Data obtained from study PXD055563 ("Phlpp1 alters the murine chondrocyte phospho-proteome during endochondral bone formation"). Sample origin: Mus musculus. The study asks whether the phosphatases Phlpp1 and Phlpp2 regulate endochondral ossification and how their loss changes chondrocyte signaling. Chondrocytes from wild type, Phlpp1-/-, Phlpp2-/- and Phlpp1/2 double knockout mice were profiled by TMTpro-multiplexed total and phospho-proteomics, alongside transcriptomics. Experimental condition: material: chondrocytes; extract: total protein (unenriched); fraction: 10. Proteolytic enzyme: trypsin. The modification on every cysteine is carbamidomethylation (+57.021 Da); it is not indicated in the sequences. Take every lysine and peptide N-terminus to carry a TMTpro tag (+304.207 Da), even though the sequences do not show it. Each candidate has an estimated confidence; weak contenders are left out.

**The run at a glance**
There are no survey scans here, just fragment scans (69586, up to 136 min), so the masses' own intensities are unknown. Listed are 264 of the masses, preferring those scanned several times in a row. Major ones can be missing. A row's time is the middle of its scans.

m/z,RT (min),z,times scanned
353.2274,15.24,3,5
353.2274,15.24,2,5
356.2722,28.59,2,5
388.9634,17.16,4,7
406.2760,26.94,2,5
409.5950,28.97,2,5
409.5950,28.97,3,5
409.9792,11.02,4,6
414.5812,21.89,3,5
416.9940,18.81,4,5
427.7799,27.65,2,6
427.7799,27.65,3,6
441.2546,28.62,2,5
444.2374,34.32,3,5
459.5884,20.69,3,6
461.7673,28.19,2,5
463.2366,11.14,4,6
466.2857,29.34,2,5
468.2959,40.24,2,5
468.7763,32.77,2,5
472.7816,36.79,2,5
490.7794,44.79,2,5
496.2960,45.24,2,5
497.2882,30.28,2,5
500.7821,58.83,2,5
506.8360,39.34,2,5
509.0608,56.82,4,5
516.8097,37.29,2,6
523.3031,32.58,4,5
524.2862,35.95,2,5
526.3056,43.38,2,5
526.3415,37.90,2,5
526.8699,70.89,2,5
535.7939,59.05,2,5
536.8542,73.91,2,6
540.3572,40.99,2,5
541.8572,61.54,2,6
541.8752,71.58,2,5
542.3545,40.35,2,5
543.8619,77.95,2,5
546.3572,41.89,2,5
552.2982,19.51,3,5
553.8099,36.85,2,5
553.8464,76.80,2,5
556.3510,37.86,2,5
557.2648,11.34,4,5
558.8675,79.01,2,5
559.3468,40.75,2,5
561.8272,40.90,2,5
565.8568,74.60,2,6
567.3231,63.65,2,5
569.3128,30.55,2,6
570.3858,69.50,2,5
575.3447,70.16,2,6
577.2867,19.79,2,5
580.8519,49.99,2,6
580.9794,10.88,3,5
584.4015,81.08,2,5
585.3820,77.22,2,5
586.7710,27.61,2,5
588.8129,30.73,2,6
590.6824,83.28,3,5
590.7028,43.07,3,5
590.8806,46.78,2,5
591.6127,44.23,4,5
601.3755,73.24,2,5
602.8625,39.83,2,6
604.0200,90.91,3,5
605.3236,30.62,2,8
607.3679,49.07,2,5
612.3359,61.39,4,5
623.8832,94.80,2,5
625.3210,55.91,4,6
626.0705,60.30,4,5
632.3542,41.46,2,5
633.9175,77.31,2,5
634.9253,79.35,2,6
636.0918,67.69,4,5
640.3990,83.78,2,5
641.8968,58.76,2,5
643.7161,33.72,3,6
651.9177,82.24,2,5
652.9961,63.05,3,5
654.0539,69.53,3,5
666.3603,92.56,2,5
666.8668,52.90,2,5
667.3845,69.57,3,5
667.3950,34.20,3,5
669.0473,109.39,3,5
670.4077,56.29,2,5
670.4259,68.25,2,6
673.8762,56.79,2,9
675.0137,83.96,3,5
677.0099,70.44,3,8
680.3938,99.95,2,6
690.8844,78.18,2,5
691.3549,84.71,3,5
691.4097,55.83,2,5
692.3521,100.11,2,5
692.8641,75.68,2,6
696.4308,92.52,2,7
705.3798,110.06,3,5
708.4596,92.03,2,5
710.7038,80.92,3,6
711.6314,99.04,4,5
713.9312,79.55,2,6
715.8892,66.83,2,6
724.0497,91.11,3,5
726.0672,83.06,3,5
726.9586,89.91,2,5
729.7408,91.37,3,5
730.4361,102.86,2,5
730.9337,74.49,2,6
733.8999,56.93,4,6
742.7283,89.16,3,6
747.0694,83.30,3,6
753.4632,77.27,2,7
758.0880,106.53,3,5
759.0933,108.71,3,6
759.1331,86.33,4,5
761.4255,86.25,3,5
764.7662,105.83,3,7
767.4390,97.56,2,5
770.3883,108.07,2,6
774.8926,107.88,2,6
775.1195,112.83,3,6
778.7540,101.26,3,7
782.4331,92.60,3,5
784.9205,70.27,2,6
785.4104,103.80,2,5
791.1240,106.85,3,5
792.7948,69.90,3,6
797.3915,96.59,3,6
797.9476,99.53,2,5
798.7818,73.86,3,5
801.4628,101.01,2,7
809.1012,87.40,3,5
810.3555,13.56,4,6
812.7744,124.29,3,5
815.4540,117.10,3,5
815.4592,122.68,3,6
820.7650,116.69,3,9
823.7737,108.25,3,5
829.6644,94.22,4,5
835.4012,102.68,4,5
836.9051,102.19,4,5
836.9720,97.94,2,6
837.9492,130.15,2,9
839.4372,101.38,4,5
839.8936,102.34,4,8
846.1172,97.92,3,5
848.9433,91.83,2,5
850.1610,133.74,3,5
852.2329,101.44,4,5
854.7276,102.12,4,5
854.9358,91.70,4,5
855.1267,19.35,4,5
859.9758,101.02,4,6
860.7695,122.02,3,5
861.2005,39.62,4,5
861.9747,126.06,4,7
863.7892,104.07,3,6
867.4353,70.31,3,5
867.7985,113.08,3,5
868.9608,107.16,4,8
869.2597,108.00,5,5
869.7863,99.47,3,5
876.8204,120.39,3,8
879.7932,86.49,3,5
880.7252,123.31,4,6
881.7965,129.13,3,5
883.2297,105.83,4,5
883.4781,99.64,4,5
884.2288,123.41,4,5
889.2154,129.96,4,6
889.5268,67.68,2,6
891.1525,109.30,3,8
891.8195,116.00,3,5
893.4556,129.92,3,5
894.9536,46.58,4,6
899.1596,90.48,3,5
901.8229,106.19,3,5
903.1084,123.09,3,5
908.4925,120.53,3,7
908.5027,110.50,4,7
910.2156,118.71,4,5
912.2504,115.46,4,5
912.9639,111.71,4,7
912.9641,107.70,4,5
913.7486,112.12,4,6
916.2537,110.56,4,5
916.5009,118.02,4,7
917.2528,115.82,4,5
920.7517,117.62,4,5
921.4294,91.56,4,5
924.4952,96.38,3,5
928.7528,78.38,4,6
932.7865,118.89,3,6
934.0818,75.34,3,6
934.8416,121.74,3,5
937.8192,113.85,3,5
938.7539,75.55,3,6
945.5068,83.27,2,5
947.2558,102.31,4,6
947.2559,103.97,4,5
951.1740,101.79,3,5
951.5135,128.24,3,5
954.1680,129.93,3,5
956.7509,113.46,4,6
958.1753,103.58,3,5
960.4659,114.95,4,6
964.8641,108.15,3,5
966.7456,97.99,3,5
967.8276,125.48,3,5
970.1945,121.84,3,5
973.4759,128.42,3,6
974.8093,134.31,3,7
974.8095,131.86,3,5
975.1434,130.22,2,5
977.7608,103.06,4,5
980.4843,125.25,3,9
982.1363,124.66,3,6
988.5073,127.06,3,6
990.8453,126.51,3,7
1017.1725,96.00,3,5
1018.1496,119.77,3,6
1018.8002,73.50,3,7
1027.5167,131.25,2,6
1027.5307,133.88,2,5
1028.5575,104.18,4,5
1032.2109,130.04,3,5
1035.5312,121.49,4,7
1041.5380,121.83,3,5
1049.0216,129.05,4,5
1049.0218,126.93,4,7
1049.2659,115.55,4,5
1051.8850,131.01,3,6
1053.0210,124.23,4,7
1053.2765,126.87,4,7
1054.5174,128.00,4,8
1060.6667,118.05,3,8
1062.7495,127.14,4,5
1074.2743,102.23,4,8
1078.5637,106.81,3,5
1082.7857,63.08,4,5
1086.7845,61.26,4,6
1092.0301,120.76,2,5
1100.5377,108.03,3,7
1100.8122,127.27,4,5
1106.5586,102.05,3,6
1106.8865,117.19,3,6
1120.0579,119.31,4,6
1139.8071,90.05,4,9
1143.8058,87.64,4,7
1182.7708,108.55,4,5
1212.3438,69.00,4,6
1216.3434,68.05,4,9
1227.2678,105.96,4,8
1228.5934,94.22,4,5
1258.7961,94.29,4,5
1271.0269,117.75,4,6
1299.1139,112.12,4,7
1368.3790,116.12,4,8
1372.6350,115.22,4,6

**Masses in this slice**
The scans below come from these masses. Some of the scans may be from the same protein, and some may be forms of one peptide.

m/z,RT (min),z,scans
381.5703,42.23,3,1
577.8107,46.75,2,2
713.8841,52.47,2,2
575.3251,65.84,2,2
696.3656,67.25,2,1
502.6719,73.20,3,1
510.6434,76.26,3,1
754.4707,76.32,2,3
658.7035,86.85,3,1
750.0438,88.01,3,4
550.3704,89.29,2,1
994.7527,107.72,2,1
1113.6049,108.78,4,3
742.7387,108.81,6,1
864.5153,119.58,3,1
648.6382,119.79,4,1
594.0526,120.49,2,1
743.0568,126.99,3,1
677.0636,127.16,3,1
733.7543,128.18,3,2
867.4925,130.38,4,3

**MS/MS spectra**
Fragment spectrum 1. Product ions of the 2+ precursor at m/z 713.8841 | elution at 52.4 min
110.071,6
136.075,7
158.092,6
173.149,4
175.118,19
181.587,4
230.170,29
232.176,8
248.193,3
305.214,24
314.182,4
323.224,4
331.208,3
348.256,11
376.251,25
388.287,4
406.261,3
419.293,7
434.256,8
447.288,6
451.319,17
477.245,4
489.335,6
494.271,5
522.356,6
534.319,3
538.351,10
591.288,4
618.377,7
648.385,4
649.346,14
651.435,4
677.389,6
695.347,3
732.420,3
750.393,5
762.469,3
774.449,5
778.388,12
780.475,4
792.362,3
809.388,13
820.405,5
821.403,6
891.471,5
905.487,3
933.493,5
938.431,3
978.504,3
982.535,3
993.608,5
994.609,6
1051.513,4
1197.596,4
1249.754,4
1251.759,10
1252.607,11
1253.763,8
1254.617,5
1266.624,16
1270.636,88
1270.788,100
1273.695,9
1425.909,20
Likeliest peptide: ALENSNYGVR - 99%
Fragment annotation: imm Y (136.075) | y1-NH3 (158.092) | y1 (175.118) | whole tag (305.214) | y3-NH3 (314.182) | y3 (331.208) | a1 (348.256) | b1 (376.251) | y4-NH3 (477.245) | b2 (489.335) | y4 (494.271) | y5-NH3 (591.288) | b3 (618.377) | y6 (695.347) | b4 (732.420) | y7-NH3 (792.362) | y7 (809.388) | b6 (933.493) | y8 (938.431) | y9 (1051.513)

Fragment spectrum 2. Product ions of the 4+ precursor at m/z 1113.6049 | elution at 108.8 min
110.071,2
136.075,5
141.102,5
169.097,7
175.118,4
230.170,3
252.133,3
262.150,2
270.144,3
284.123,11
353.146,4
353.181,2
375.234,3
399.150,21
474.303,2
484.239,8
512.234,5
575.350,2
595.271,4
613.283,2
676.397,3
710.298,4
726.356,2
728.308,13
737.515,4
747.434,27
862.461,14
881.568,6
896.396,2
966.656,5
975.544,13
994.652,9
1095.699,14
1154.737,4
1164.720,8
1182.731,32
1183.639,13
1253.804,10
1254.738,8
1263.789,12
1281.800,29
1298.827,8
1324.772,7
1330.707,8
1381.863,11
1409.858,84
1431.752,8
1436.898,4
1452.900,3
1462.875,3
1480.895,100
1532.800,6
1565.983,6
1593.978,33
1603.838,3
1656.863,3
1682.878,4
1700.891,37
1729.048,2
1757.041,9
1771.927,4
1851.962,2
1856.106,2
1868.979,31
Likeliest peptide: KGSITSVQAIYVPADDLTDPAPATTFAHLDATTVLSR - 99%
Fragment annotation: imm H (110.071) | imm Y (136.075) | int(PA-CO) (141.102) | int(PA) (169.097) | y1 (175.118) | int(PAT-H2O) (252.133) | y2 (262.150) | int(PAT) (270.144) | int(PAD) (284.123) | y3 (375.234) | int(PADD) (399.150) | y4 (474.303) | int(PADDL) (512.234) | y5 (575.350) | int(PADDLT) (613.283) | y6 (676.397) | b1 (737.515) | y7 (747.434) | y8 (862.461) | b3 (881.568) | a4 (966.656) | y9 (975.544) | b4 (994.652) | b5 (1095.699) | a6 (1154.737) | b6-H2O (1164.720) | b6 (1182.731) | y11 (1183.639) | a7 (1253.804) | b7-H2O (1263.789) | b7 (1281.800) | y12 (1330.707) | a8 (1381.863) | b8 (1409.858) | y13 (1431.752) | a9 (1452.900) | b9-H2O (1462.875) | b9 (1480.895) | y14 (1532.800) | a10 (1565.983) | b10 (1593.978) | y15 (1603.838) | y16-H2O (1682.878) | y16 (1700.891) | a11 (1729.048) | b11 (1757.041) | y17 (1771.927) | y18-NH3 (1851.962) | b12 (1856.106) | y18 (1868.979)

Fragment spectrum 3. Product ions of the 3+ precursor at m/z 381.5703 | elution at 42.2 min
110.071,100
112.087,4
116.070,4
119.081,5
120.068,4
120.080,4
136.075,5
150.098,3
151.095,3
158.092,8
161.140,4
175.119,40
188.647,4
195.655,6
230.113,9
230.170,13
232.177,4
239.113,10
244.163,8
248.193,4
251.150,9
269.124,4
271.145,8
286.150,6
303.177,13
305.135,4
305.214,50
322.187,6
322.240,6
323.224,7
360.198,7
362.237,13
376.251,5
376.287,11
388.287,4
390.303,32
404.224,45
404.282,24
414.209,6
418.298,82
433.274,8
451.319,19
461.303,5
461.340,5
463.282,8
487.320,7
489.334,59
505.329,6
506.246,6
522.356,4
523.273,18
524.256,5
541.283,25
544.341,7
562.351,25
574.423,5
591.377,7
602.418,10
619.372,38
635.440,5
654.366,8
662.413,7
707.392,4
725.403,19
Likeliest peptide: IALHTQR - 99%
Fragment annotation: imm H (110.071) | imm R-NH3 (112.087) | y1-NH3 (158.092) | y1 (175.119) | int(TQ) (230.113) | int(HT) (239.113) | int(LH) (251.150) | y4 2+ (271.145) | y2-NH3 (286.150) | y2 (303.177) | whole tag (305.214) | int(ALH) (322.187) | a1 (390.303) | y3 (404.224) | b1 (418.298) | a2 (461.340) | b2 (489.334) | y4-H2O (523.273) | y4-NH3 (524.256) | y4 (541.283) | a3 (574.423) | b3 (602.418) | y5 (654.366) | y6-H2O (707.392) | y6 (725.403)

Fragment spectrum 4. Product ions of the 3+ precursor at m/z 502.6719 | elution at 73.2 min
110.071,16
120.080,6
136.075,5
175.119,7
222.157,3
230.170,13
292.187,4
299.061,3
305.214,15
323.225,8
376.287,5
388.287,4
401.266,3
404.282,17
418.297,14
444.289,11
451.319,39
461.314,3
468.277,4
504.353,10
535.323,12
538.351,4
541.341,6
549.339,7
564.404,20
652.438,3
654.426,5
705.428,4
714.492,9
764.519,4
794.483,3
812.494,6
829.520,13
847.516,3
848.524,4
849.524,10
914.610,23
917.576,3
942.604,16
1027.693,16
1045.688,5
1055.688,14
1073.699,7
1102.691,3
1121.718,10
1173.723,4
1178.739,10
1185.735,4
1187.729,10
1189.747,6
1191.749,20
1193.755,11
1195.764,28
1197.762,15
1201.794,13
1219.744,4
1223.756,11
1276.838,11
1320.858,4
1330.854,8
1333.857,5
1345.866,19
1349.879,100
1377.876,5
Likeliest peptide: RPLASIIK - 99%
Fragment annotation: whole tag (305.214) | y1 (451.319) | b1 (461.314) | b2-NH3 (541.341) | y2 (564.404) | b3-NH3 (654.426) | y4 (764.519) | b5-NH3 (812.494) | b5 (829.520) | a6 (914.610) | b6 (942.604) | a7 (1027.693) | y7 (1045.688) | b7 (1055.688)

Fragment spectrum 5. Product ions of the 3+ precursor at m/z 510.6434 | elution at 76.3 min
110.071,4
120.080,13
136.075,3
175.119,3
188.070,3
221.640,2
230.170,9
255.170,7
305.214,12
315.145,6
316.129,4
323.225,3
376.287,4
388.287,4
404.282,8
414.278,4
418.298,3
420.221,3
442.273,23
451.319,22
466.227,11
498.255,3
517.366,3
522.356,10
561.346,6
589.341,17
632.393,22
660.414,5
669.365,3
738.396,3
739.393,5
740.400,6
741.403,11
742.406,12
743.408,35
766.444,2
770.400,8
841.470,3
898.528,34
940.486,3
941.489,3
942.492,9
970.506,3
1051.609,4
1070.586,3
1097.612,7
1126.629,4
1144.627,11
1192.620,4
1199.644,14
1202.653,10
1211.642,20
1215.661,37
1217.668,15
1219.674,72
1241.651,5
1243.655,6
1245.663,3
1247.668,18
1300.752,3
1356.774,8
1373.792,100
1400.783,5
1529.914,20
Likeliest peptide: unknown

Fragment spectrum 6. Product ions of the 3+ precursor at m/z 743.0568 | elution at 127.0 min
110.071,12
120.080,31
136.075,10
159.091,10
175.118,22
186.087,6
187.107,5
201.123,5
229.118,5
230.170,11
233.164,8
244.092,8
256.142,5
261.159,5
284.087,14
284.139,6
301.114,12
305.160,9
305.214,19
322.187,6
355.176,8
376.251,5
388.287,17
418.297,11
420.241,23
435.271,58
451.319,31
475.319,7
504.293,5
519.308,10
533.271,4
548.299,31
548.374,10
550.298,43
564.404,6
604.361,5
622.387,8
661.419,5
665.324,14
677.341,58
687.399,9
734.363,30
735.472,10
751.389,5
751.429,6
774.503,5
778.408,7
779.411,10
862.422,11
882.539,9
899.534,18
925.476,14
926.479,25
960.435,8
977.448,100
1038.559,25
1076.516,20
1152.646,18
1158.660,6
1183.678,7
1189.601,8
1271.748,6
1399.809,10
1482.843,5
Likeliest peptide: DQEGQDVLLFIDN(deam)IFR - 99%
Fragment annotation: imm F (120.080) | y1 (175.118) | int(GQ) (186.087) | int(ID-CO) (201.123) | int(ID) (229.118) | int(LF-CO) (233.164) | int(QD) (244.092) | int(LF) (261.159) | int(GQD) (301.114) | y2-NH3 (305.160) | whole tag (305.214) | y2 (322.187) | b1 (420.241) | y3 (435.271) | y4-NH3 (533.271) | b2 (548.299) | y4 (550.298) | y5 (665.324) | b3 (677.341) | b4 (734.363) | y6 (778.408) | b5 (862.422) | y7 (925.476) | b6 (977.448) | y8 (1038.559) | b7 (1076.516) | b8 (1189.601)

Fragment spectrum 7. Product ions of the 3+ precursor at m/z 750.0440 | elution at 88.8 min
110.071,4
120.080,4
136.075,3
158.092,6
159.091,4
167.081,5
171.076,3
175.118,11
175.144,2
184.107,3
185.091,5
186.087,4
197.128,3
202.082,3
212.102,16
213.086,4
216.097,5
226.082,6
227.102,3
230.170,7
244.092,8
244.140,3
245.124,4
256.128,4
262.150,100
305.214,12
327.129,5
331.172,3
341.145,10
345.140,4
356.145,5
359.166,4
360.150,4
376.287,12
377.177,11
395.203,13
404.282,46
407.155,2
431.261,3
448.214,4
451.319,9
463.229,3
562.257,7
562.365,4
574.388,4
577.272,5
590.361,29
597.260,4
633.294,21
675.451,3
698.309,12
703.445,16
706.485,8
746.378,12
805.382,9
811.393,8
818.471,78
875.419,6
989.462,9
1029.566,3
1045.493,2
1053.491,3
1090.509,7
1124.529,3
Likeliest peptide: VWLDPNETNEIANAN(deam)SR - 99%
Fragment annotation: y1-NH3 (158.092) | imm W (159.091) | y1 (175.118) | int(PN-CO) (184.107) | int(DP-CO) (185.091) | int(AN) (186.087) | int(PN) (212.102) | int(DP) (213.086) | y4-NH3 2+ (216.097) | int(NE-H2O) (226.082) | int(NE) (244.092) | y2-H2O (244.140) | y2-NH3 (245.124) | y2 (262.150) | whole tag (305.214) | int(DPN) (327.129) | int(PNE) (341.145) | int(NET) (345.140) | y3-H2O (359.166) | y3-NH3 (360.150) | a1 (376.287) | y3 (377.177) | b1 (404.282) | y4 (448.214) | y5 (562.257) | a2 (562.365) | b2 (590.361) | y6 (633.294) | a3 (675.451) | b3 (703.445) | y7 (746.378) | b4 (818.471) | y8 (875.419) | y9 (989.462) | b6 (1029.566) | y10 (1090.509)

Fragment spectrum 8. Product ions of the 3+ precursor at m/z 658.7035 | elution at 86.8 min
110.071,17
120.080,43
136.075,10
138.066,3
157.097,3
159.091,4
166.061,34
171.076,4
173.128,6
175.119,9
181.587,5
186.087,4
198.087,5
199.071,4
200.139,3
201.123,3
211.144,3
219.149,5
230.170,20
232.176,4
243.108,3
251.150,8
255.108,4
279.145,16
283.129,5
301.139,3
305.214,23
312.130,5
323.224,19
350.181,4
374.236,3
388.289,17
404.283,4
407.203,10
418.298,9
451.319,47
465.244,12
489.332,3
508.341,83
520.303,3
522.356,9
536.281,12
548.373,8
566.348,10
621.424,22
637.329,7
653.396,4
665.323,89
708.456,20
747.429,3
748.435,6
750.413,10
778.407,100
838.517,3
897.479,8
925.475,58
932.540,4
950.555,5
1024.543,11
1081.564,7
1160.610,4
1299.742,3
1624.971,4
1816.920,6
Likeliest peptide: CAEIFVGGQSIGK - 99%
Fragment annotation: imm F (120.080) | int(VG) (157.097) | int(SI-CO) (173.128) | int(GQ) (186.087) | int(SI) (201.123) | int(GGQ) (243.108) | whole tag (305.214) | y1 (451.319) | b1 (465.244) | y2 (508.341) | b2 (536.281) | y3 (621.424) | a3 (637.329) | b3 (665.323) | y4 (708.456) | a4 (750.413) | b4 (778.407) | a5 (897.479) | b5 (925.475) | y7-H2O (932.540) | y7 (950.555) | b6 (1024.543) | b7 (1081.564)

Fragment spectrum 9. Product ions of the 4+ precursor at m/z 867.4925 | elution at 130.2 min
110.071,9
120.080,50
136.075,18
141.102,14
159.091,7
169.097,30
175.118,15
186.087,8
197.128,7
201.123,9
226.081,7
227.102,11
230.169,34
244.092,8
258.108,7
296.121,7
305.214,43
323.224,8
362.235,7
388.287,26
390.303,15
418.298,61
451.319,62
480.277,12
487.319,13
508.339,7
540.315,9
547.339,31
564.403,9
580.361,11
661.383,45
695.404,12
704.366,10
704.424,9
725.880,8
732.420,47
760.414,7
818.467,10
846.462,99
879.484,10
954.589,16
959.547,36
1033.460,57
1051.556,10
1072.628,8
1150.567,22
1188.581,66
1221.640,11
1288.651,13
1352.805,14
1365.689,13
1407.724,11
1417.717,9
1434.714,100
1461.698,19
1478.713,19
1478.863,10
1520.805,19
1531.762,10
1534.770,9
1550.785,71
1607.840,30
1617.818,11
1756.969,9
Likeliest peptide: no reliable match

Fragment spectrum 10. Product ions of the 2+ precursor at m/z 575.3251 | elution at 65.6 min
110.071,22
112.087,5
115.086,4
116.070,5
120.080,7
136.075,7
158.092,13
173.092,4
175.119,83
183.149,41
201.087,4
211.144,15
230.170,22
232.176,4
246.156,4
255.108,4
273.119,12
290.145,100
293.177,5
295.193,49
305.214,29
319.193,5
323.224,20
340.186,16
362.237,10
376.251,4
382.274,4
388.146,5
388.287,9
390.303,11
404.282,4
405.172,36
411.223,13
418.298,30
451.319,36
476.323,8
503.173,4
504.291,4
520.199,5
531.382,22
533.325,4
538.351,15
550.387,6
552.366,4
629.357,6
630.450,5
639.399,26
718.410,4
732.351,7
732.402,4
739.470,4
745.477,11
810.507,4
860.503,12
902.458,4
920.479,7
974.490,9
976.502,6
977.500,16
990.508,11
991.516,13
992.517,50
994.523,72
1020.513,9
Likeliest peptide: LLVDDDR - 99%
Fragment annotation: imm R-NH3 (112.087) | y1-NH3 (158.092) | y1 (175.119) | y2-NH3 (273.119) | y2 (290.145) | whole tag (305.214) | y3-NH3 (388.146) | a1 (390.303) | y3 (405.172) | b1 (418.298) | y4-NH3 (503.173) | y4 (520.199) | b2 (531.382) | b3 (630.450) | y6 (732.351) | b4 (745.477) | b5 (860.503)

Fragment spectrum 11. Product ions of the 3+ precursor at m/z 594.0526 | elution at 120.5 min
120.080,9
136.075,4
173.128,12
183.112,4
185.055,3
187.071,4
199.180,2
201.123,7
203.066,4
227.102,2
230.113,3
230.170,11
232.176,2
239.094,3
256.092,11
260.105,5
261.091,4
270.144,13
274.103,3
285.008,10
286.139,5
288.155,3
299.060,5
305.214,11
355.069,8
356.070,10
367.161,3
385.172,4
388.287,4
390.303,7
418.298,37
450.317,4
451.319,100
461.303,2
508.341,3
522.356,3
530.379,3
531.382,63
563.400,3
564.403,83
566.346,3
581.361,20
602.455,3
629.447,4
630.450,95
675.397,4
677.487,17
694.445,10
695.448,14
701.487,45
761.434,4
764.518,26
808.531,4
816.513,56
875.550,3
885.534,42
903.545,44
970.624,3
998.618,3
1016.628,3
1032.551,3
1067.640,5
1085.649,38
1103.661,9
Likeliest peptide: ILVADSLSLLK - 99%
Fragment annotation: int(SL-CO) (173.128) | int(SL-H2O) (183.112) | int(DS-H2O) (185.055) | int(AD) (187.071) | int(SL) (201.123) | int(DS) (203.066) | int(ADS-H2O) (256.092) | int(SLS-H2O) (270.144) | int(ADS) (274.103) | int(VAD) (286.139) | int(SLS) (288.155) | whole tag (305.214) | a1 (390.303) | b1 (418.298) | y1 (451.319) | b2 (531.382) | y2 (564.403) | a3 (602.455) | b3 (630.450) | y3 (677.487) | b4 (701.487) | y4 (764.518) | b5 (816.513) | a6 (875.550) | b6-H2O (885.534) | b6 (903.545) | b7-H2O (998.618) | b7 (1016.628) | b8-H2O (1085.649) | b8 (1103.661)

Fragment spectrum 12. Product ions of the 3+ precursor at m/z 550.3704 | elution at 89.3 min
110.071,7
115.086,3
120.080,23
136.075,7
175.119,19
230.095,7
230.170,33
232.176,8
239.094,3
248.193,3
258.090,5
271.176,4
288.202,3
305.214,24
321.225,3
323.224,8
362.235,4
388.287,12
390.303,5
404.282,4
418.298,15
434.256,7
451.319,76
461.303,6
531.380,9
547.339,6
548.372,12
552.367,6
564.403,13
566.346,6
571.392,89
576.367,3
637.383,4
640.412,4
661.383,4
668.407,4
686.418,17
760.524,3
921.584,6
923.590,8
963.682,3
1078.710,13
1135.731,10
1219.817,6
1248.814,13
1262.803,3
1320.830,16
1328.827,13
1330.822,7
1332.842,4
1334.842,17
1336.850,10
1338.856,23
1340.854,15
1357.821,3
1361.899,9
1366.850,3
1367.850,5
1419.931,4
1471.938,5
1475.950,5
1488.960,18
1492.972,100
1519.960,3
Likeliest peptide: LIKDGLIIR - 99%
Fragment annotation: y1 (175.119) | y2-NH3 (271.176) | y2 (288.202) | whole tag (305.214) | a1 (390.303) | b1 (418.298) | b2 (531.380) | y5 (571.392) | y6-H2O (668.407) | y6 (686.418) | b3 (963.682) | b4 (1078.710) | b5 (1135.731) | b6 (1248.814) | b7 (1361.899)

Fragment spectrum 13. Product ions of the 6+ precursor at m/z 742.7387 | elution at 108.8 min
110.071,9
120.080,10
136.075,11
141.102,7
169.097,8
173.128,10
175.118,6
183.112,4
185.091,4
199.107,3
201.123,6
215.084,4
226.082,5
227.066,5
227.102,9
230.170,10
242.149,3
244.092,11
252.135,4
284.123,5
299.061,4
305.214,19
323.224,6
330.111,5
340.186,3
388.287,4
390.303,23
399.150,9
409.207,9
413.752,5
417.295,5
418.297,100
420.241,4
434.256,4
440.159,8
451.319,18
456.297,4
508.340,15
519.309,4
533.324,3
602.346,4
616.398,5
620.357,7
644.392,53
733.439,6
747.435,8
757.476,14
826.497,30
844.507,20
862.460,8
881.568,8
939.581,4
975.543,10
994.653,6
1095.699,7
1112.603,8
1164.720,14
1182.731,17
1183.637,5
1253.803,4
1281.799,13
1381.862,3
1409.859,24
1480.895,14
Same neutral mass as scan 2, at another charge and at about the same time. Recurring here: scan 2's b7, b8, b9, y1, y7, y8, y9 and y11.
Likeliest peptide: KGSITSVQAIYVPADDLTDPAPATTFAHLDATTVLSR - 90%
Fragment annotation: imm H (110.071) | imm F (120.080) | imm Y (136.075) | y1 (175.118) | int(PAD) (284.123) | whole tag (305.214) | int(PADD) (399.150) | y4-H2O (456.297) | y7 (747.435) | y8 (862.460) | b3 (881.568) | y9 (975.543) | b4 (994.653) | b5 (1095.699) | y10 (1112.603) | b6-H2O (1164.720) | b6 (1182.731) | y11 (1183.637) | a7 (1253.803) | b7 (1281.799) | a8 (1381.862) | b8 (1409.859) | b9 (1480.895)

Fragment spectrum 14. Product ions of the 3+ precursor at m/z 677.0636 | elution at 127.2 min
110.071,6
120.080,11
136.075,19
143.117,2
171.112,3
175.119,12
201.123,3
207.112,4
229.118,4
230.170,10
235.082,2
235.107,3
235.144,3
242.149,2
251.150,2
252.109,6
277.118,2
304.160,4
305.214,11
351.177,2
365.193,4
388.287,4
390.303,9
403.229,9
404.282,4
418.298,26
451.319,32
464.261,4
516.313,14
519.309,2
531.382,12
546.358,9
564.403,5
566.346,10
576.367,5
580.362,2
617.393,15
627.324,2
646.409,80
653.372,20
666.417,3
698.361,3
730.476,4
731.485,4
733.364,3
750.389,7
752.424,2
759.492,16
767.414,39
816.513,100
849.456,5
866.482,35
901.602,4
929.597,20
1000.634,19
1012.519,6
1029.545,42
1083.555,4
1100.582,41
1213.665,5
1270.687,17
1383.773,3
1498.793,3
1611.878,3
Likeliest peptide: ILDIGLAYVNHLVER - 99%
Fragment annotation: imm H (110.071) | imm Y (136.075) | int(IG-CO) (143.117) | int(IG) (171.112) | y1 (175.119) | int(LD-CO) (201.123) | int(AY-CO) (207.112) | int(LD) (229.118) | int(AY) (235.107) | int(GLA) (242.149) | int(HL) (251.150) | int(NH) (252.109) | y2 (304.160) | whole tag (305.214) | int(VNH) (351.177) | int(NHL) (365.193) | a1 (390.303) | y3 (403.229) | b1 (418.298) | int(VNHL) (464.261) | y4 (516.313) | b2 (531.382) | b3 (646.409) | y5 (653.372) | y6-NH3 (750.389) | b4 (759.492) | y6 (767.414) | b5 (816.513) | y7-NH3 (849.456) | y7 (866.482) | a6 (901.602) | b6 (929.597) | b7 (1000.634) | y8-NH3 (1012.519) | y8 (1029.545) | y9-NH3 (1083.555) | y9 (1100.582) | y10 (1213.665) | y11 (1270.687) | y12 (1383.773) | y13 (1498.793) | y14 (1611.878)

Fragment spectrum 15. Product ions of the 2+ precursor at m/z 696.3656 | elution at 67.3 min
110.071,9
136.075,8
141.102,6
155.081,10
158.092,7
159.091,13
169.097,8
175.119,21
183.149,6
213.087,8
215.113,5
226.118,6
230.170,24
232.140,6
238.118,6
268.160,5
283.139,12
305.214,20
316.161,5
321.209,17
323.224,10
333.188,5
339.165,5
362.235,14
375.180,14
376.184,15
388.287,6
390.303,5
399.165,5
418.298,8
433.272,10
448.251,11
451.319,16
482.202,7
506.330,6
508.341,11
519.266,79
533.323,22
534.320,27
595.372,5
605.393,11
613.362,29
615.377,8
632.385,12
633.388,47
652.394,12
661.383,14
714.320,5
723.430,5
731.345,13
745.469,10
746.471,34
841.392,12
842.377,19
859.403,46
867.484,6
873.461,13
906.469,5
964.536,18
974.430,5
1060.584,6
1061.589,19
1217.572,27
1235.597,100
Likeliest peptide: LDQPDWTGR - 99%
Fragment annotation: y1-NH3 (158.092) | imm W (159.091) | y1 (175.119) | y2-NH3 (215.113) | y2 (232.140) | whole tag (305.214) | y3-NH3 (316.161) | y3 (333.188) | a1 (390.303) | int(PDW) (399.165) | b1 (418.298) | y4 (519.266) | b2 (533.323) | a3 (633.388) | b3 (661.383) | y6-NH3 (714.320) | y6 (731.345) | y7-H2O (841.392) | y7-NH3 (842.377) | y7 (859.403) | b5 (873.461) | y8 (974.430)
Likely interfering peptide: GATVLPANPPGSAGSGK/3 at m/z 697.07, with b2 (433.272) | y1 (451.319) | y2 (508.341) | b3 (534.320) | y3 (595.372) | y4 (652.394) | y5 (723.430) | b5 (746.471) | y7 (867.484) | y8 (964.536) | y9 (1061.589)

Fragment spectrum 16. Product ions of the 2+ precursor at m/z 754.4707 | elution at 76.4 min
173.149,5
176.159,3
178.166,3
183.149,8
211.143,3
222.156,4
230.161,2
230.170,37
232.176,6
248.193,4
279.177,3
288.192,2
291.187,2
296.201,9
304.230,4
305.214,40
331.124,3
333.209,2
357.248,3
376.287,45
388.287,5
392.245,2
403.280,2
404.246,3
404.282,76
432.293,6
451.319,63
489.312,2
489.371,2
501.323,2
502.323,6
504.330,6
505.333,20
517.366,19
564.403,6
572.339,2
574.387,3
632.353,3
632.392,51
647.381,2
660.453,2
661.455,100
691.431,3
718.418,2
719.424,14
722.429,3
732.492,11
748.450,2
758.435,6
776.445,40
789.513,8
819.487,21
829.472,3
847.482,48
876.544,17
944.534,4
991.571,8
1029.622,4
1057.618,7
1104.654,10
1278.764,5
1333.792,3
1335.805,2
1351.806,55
Likeliest peptide: VLDSGAPIK - 99%
Fragment annotation: int(PI-CO) (183.149) | int(PI) (211.143) | whole tag (305.214) | int(DSGA) (331.124) | a1 (376.287) | b1 (404.282) | y1 (451.319) | a2 (489.371) | b2 (517.366) | y2 (564.403) | b3 (632.392) | y3 (661.455) | a4 (691.431) | b4 (719.424) | y4 (732.492) | a5 (748.450) | b5-H2O (758.435) | b5 (776.445) | y5 (789.513) | a6 (819.487) | b6-H2O (829.472) | b6 (847.482) | y6 (876.544) | b7 (944.534) | y7 (991.571) | a8 (1029.622) | b8 (1057.618) | y8 (1104.654)

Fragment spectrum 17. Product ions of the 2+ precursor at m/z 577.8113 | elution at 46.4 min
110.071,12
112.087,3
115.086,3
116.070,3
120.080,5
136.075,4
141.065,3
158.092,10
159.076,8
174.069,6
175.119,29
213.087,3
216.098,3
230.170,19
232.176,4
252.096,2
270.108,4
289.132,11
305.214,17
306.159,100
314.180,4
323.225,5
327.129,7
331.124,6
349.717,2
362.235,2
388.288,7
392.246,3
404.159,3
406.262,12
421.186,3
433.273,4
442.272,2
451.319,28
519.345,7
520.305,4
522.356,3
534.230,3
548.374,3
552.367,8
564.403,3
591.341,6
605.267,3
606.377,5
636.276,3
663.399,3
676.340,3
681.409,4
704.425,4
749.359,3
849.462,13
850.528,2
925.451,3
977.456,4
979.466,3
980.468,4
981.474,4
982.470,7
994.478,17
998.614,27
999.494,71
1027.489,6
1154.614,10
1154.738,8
Likeliest peptide: TLSQDMR - 99%
Fragment annotation: imm R-NH3 (112.087) | y1-NH3 (158.092) | y1 (175.119) | y2-NH3 (289.132) | whole tag (305.214) | y2 (306.159) | int(SQD) (331.124) | y3-NH3 (404.159) | b1 (406.262) | y3 (421.186) | b2 (519.345) | b3 (606.377) | y5 (636.276) | y6 (749.359) | b5 (849.462) | precursor (1154.614)

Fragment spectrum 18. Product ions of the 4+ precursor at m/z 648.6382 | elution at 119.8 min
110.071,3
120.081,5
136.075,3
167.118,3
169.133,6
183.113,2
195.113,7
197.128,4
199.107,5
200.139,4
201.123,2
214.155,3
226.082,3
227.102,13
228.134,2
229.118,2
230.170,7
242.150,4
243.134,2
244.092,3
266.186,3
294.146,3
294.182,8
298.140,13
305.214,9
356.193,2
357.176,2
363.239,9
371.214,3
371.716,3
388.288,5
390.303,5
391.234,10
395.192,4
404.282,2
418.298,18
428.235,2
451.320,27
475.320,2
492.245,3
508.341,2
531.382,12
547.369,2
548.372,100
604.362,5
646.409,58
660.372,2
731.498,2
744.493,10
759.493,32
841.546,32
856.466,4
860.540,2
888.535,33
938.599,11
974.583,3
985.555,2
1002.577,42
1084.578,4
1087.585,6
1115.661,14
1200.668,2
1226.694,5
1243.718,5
Likeliest peptide: LLDLENIQIPEAPPPVPK - 99%
Fragment annotation: int(PP-CO) (167.118) | int(PV-CO) (169.133) | int(PP) (195.113) | int(PV) (197.128) | int(PE-CO) (199.107) | int(NI-CO) (200.139) | int(LD-CO) (201.123) | int(IQ-CO) (214.155) | int(EN-H2O) (226.082) | int(PE) (227.102) | int(NI) (228.134) | int(LD) (229.118) | int(IQ) (242.150) | int(LE) (243.134) | int(EN) (244.092) | int(PPV) (294.182) | int(PEA) (298.140) | whole tag (305.214) | int(NIQ) (356.193) | int(LEN) (357.176) | a1 (390.303) | int(PPPV) (391.234) | int(PEAP) (395.192) | b1 (418.298) | y1 (451.320) | int(PEAPP) (492.245) | b2 (531.382) | y2 (548.372) | b3 (646.409) | a4 (731.498) | y4 (744.493) | b4 (759.493) | y5 (841.546) | a5 (860.540) | b5 (888.535) | y6 (938.599) | a6 (974.583) | b6-NH3 (985.555) | b6 (1002.577) | b7 (1115.661) | b8-NH3 (1226.694) | b8 (1243.718)

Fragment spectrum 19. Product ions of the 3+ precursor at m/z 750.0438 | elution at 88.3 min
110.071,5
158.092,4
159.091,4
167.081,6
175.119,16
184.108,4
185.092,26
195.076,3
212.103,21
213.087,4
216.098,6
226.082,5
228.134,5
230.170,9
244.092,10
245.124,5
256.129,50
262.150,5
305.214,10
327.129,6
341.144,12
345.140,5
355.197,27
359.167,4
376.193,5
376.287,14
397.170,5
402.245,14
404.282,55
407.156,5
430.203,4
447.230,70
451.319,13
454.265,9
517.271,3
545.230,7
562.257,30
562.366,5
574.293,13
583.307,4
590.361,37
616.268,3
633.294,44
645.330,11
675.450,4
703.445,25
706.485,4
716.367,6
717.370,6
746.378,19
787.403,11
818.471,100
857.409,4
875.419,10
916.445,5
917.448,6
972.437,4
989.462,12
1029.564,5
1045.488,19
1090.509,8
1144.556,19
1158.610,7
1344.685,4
Same precursor as scan 7. A modification may sit on another residue here, which would move the fragments between the two sites. Recurring here: scan 7's y1, y2, y5, y6, y7, y8, y9 and y10.
Likeliest peptide: VWLDPNETNEIAN(deam)ANSR - 99%
Fragment annotation: y1-NH3 (158.092) | imm W (159.091) | y1 (175.119) | int(PN-CO) (184.108) | int(DP-CO) (185.092) | int(PN) (212.103) | int(DP) (213.087) | int(TN) (216.098) | int(NE-H2O) (226.082) | int(NE) (244.092) | y2-NH3 (245.124) | y2 (262.150) | whole tag (305.214) | int(DPN) (327.129) | int(PNE) (341.144) | int(NET) (345.140) | y3-NH3 (359.167) | y3 (376.193) | a1 (376.287) | b1 (404.282) | y4-NH3 (430.203) | y4 (447.230) | y5-NH3 (545.230) | y5 (562.257) | a2 (562.366) | b2 (590.361) | y6-NH3 (616.268) | y6 (633.294) | a3 (675.450) | b3 (703.445) | y7 (746.378) | b4 (818.471) | y8-H2O (857.409) | y8 (875.419) | y9-NH3 (972.437) | y9 (989.462) | b6 (1029.564) | y10 (1090.509) | b7 (1158.610)

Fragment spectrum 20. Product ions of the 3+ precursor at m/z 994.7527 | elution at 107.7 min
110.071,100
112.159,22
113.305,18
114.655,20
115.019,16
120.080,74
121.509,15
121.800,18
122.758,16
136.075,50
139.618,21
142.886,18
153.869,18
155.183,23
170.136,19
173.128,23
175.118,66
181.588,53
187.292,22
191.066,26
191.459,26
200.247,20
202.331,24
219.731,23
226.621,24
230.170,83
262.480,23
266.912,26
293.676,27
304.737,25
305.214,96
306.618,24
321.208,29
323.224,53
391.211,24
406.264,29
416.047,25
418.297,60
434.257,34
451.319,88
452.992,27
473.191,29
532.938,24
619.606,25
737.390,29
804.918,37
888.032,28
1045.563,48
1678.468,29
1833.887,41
Likeliest peptide: unidentified

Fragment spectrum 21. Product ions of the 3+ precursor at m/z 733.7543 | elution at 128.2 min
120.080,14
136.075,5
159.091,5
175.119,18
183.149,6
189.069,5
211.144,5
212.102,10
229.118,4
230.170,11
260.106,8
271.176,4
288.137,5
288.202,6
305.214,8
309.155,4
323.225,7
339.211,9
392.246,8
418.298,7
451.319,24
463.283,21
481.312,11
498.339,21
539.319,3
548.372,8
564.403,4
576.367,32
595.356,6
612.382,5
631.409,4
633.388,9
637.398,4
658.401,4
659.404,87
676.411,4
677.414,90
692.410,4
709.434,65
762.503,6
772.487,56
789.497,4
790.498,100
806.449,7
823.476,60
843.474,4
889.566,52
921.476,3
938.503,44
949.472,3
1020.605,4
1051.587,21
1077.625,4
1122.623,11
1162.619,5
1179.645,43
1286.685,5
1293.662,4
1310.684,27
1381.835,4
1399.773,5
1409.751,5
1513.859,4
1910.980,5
Likeliest peptide: SALTLVMGALDNPNPILR - 99%
Fragment annotation: y1 (175.119) | int(PI-CO) (183.149) | int(MG) (189.069) | int(PI) (211.144) | int(NP) (212.102) | int(LD) (229.118) | int(MGA) (260.106) | y2-NH3 (271.176) | int(VMG) (288.137) | y2 (288.202) | whole tag (305.214) | int(PNP) (309.155) | b1 (392.246) | b2 (463.283) | y4-NH3 (481.312) | y4 (498.339) | a3 (548.372) | b3 (576.367) | y5-NH3 (595.356) | y5 (612.382) | b4-H2O (659.404) | b4 (677.414) | y6-NH3 (692.410) | y6 (709.434) | a5 (762.503) | b5-H2O (772.487) | b5 (790.498) | y7-NH3 (806.449) | y7 (823.476) | b6 (889.566) | y8-NH3 (921.476) | y8 (938.503) | b7 (1020.605) | y9 (1051.587) | b8 (1077.625) | y10 (1122.623) | y11-NH3 (1162.619) | y11 (1179.645) | y12-NH3 (1293.662) | y12 (1310.684) | y13 (1409.751)

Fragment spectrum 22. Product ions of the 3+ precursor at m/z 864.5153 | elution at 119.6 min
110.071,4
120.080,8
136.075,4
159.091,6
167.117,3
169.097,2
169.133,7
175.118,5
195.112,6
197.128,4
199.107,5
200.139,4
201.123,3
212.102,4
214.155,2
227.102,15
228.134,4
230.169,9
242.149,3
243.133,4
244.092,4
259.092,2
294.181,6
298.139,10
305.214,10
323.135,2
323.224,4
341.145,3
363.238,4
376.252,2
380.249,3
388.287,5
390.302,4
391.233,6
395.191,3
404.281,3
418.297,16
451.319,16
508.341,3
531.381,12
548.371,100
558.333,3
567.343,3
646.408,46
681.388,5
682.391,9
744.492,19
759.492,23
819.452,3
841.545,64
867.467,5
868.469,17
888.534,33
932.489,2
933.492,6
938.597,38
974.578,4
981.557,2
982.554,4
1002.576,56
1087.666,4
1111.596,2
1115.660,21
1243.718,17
The same neutral mass as scan 18, at another charge and at about the same time. The peaks in common include that scan's b6, b7, b8, y1, y2, y4, y5 and y6.
Likeliest peptide: LLDLENIQIPEAPPPVPK - 99%
Fragment annotation: int(PP-CO) (167.117) | int(AP) (169.097) | int(PV-CO) (169.133) | int(PP) (195.112) | int(PV) (197.128) | int(PE-CO) (199.107) | int(NI-CO) (200.139) | int(IQ-CO) (214.155) | int(PE) (227.102) | int(NI) (228.134) | int(IQ) (242.149) | int(LE) (243.133) | int(EN) (244.092) | int(PPV) (294.181) | int(PEA) (298.139) | whole tag (305.214) | a1 (390.302) | int(PPPV) (391.233) | int(PEAP) (395.191) | b1 (418.297) | y1 (451.319) | b2 (531.381) | y2 (548.371) | b3 (646.408) | y4 (744.492) | b4 (759.492) | y5 (841.545) | b5 (888.534) | y6 (938.597) | a6 (974.578) | b6 (1002.576) | a7 (1087.666) | b7 (1115.660) | b8 (1243.718)

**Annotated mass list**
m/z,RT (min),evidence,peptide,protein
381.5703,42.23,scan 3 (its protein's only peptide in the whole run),IALHTQR,Crtc3 (rests on one peptide)
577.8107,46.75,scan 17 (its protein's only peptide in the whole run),TLSQDMR,Mvb12a (rests on one peptide)
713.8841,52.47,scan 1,ALENSNYGVR,Heatr5b
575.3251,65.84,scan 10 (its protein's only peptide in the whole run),LLVDDDR,Man2b1 (rests on one peptide)
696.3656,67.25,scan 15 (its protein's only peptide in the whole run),LDQPDWTGR,Necap1 (rests on one peptide)
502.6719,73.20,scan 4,RPLASIIK,Elmo2
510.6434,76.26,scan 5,unassigned,-
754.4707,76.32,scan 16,VLDSGAPIK,Atp5f1b
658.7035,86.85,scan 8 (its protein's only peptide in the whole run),CAEIFVGGQSIGK,Farsb (rests on one peptide)
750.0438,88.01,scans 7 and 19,VWLDPNETNEIANAN(deam)SR,Rpl19
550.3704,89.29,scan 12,LIKDGLIIR,Rpl19
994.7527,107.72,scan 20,unassigned,-
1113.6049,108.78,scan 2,KGSITSVQAIYVPADDLTDPAPATTFAHLDATTVLSR,Atp5f1b
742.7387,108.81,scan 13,KGSITSVQAIYVPADDLTDPAPATTFAHLDATTVLSR,Atp5f1b
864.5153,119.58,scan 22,LLDLENIQIPEAPPPVPK,Elmo2
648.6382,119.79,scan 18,LLDLENIQIPEAPPPVPK,Elmo2
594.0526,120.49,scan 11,ILVADSLSLLK,Vps41
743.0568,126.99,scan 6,DQEGQDVLLFIDN(deam)IFR,Atp5f1b
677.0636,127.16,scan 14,ILDIGLAYVNHLVER,Vps41
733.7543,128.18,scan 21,SALTLVMGALDNPNPILR,Heatr5b
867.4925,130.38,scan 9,unassigned,-

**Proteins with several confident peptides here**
- Scans 1 and 21: 2 peptides of HEAT repeat-containing protein 5B (Heatr5b, Q8C547). These scans cover residues 226-235 and 852-869 of its 2070 residues.
- Scans 2, 6, 13 and 16: 3 peptides of ATP synthase F(1) complex catalytic subunit beta, mitochondrial (Atp5f1b, P56480). These scans cover residues 125-133, 295-310 and 351-387 of its 529 residues.
- Scans 4, 18 and 22: 2 peptides of Engulfment and cell motility protein 2 (Elmo2, Q8BHL5). These scans cover residues 28-35 and 703-720 of its 732 residues.
- Scans 7, 12 and 19: 2 peptides of Large ribosomal subunit protein eL19 (Rpl19, P84099). These scans cover residues 22-38 and 44-52 of its 196 residues.
- Scans 11 and 14: 2 peptides of Vacuolar protein sorting-associated protein 41 homolog (Vps41, Q5KU39). These scans cover residues 393-407 and 762-772 of its 853 residues.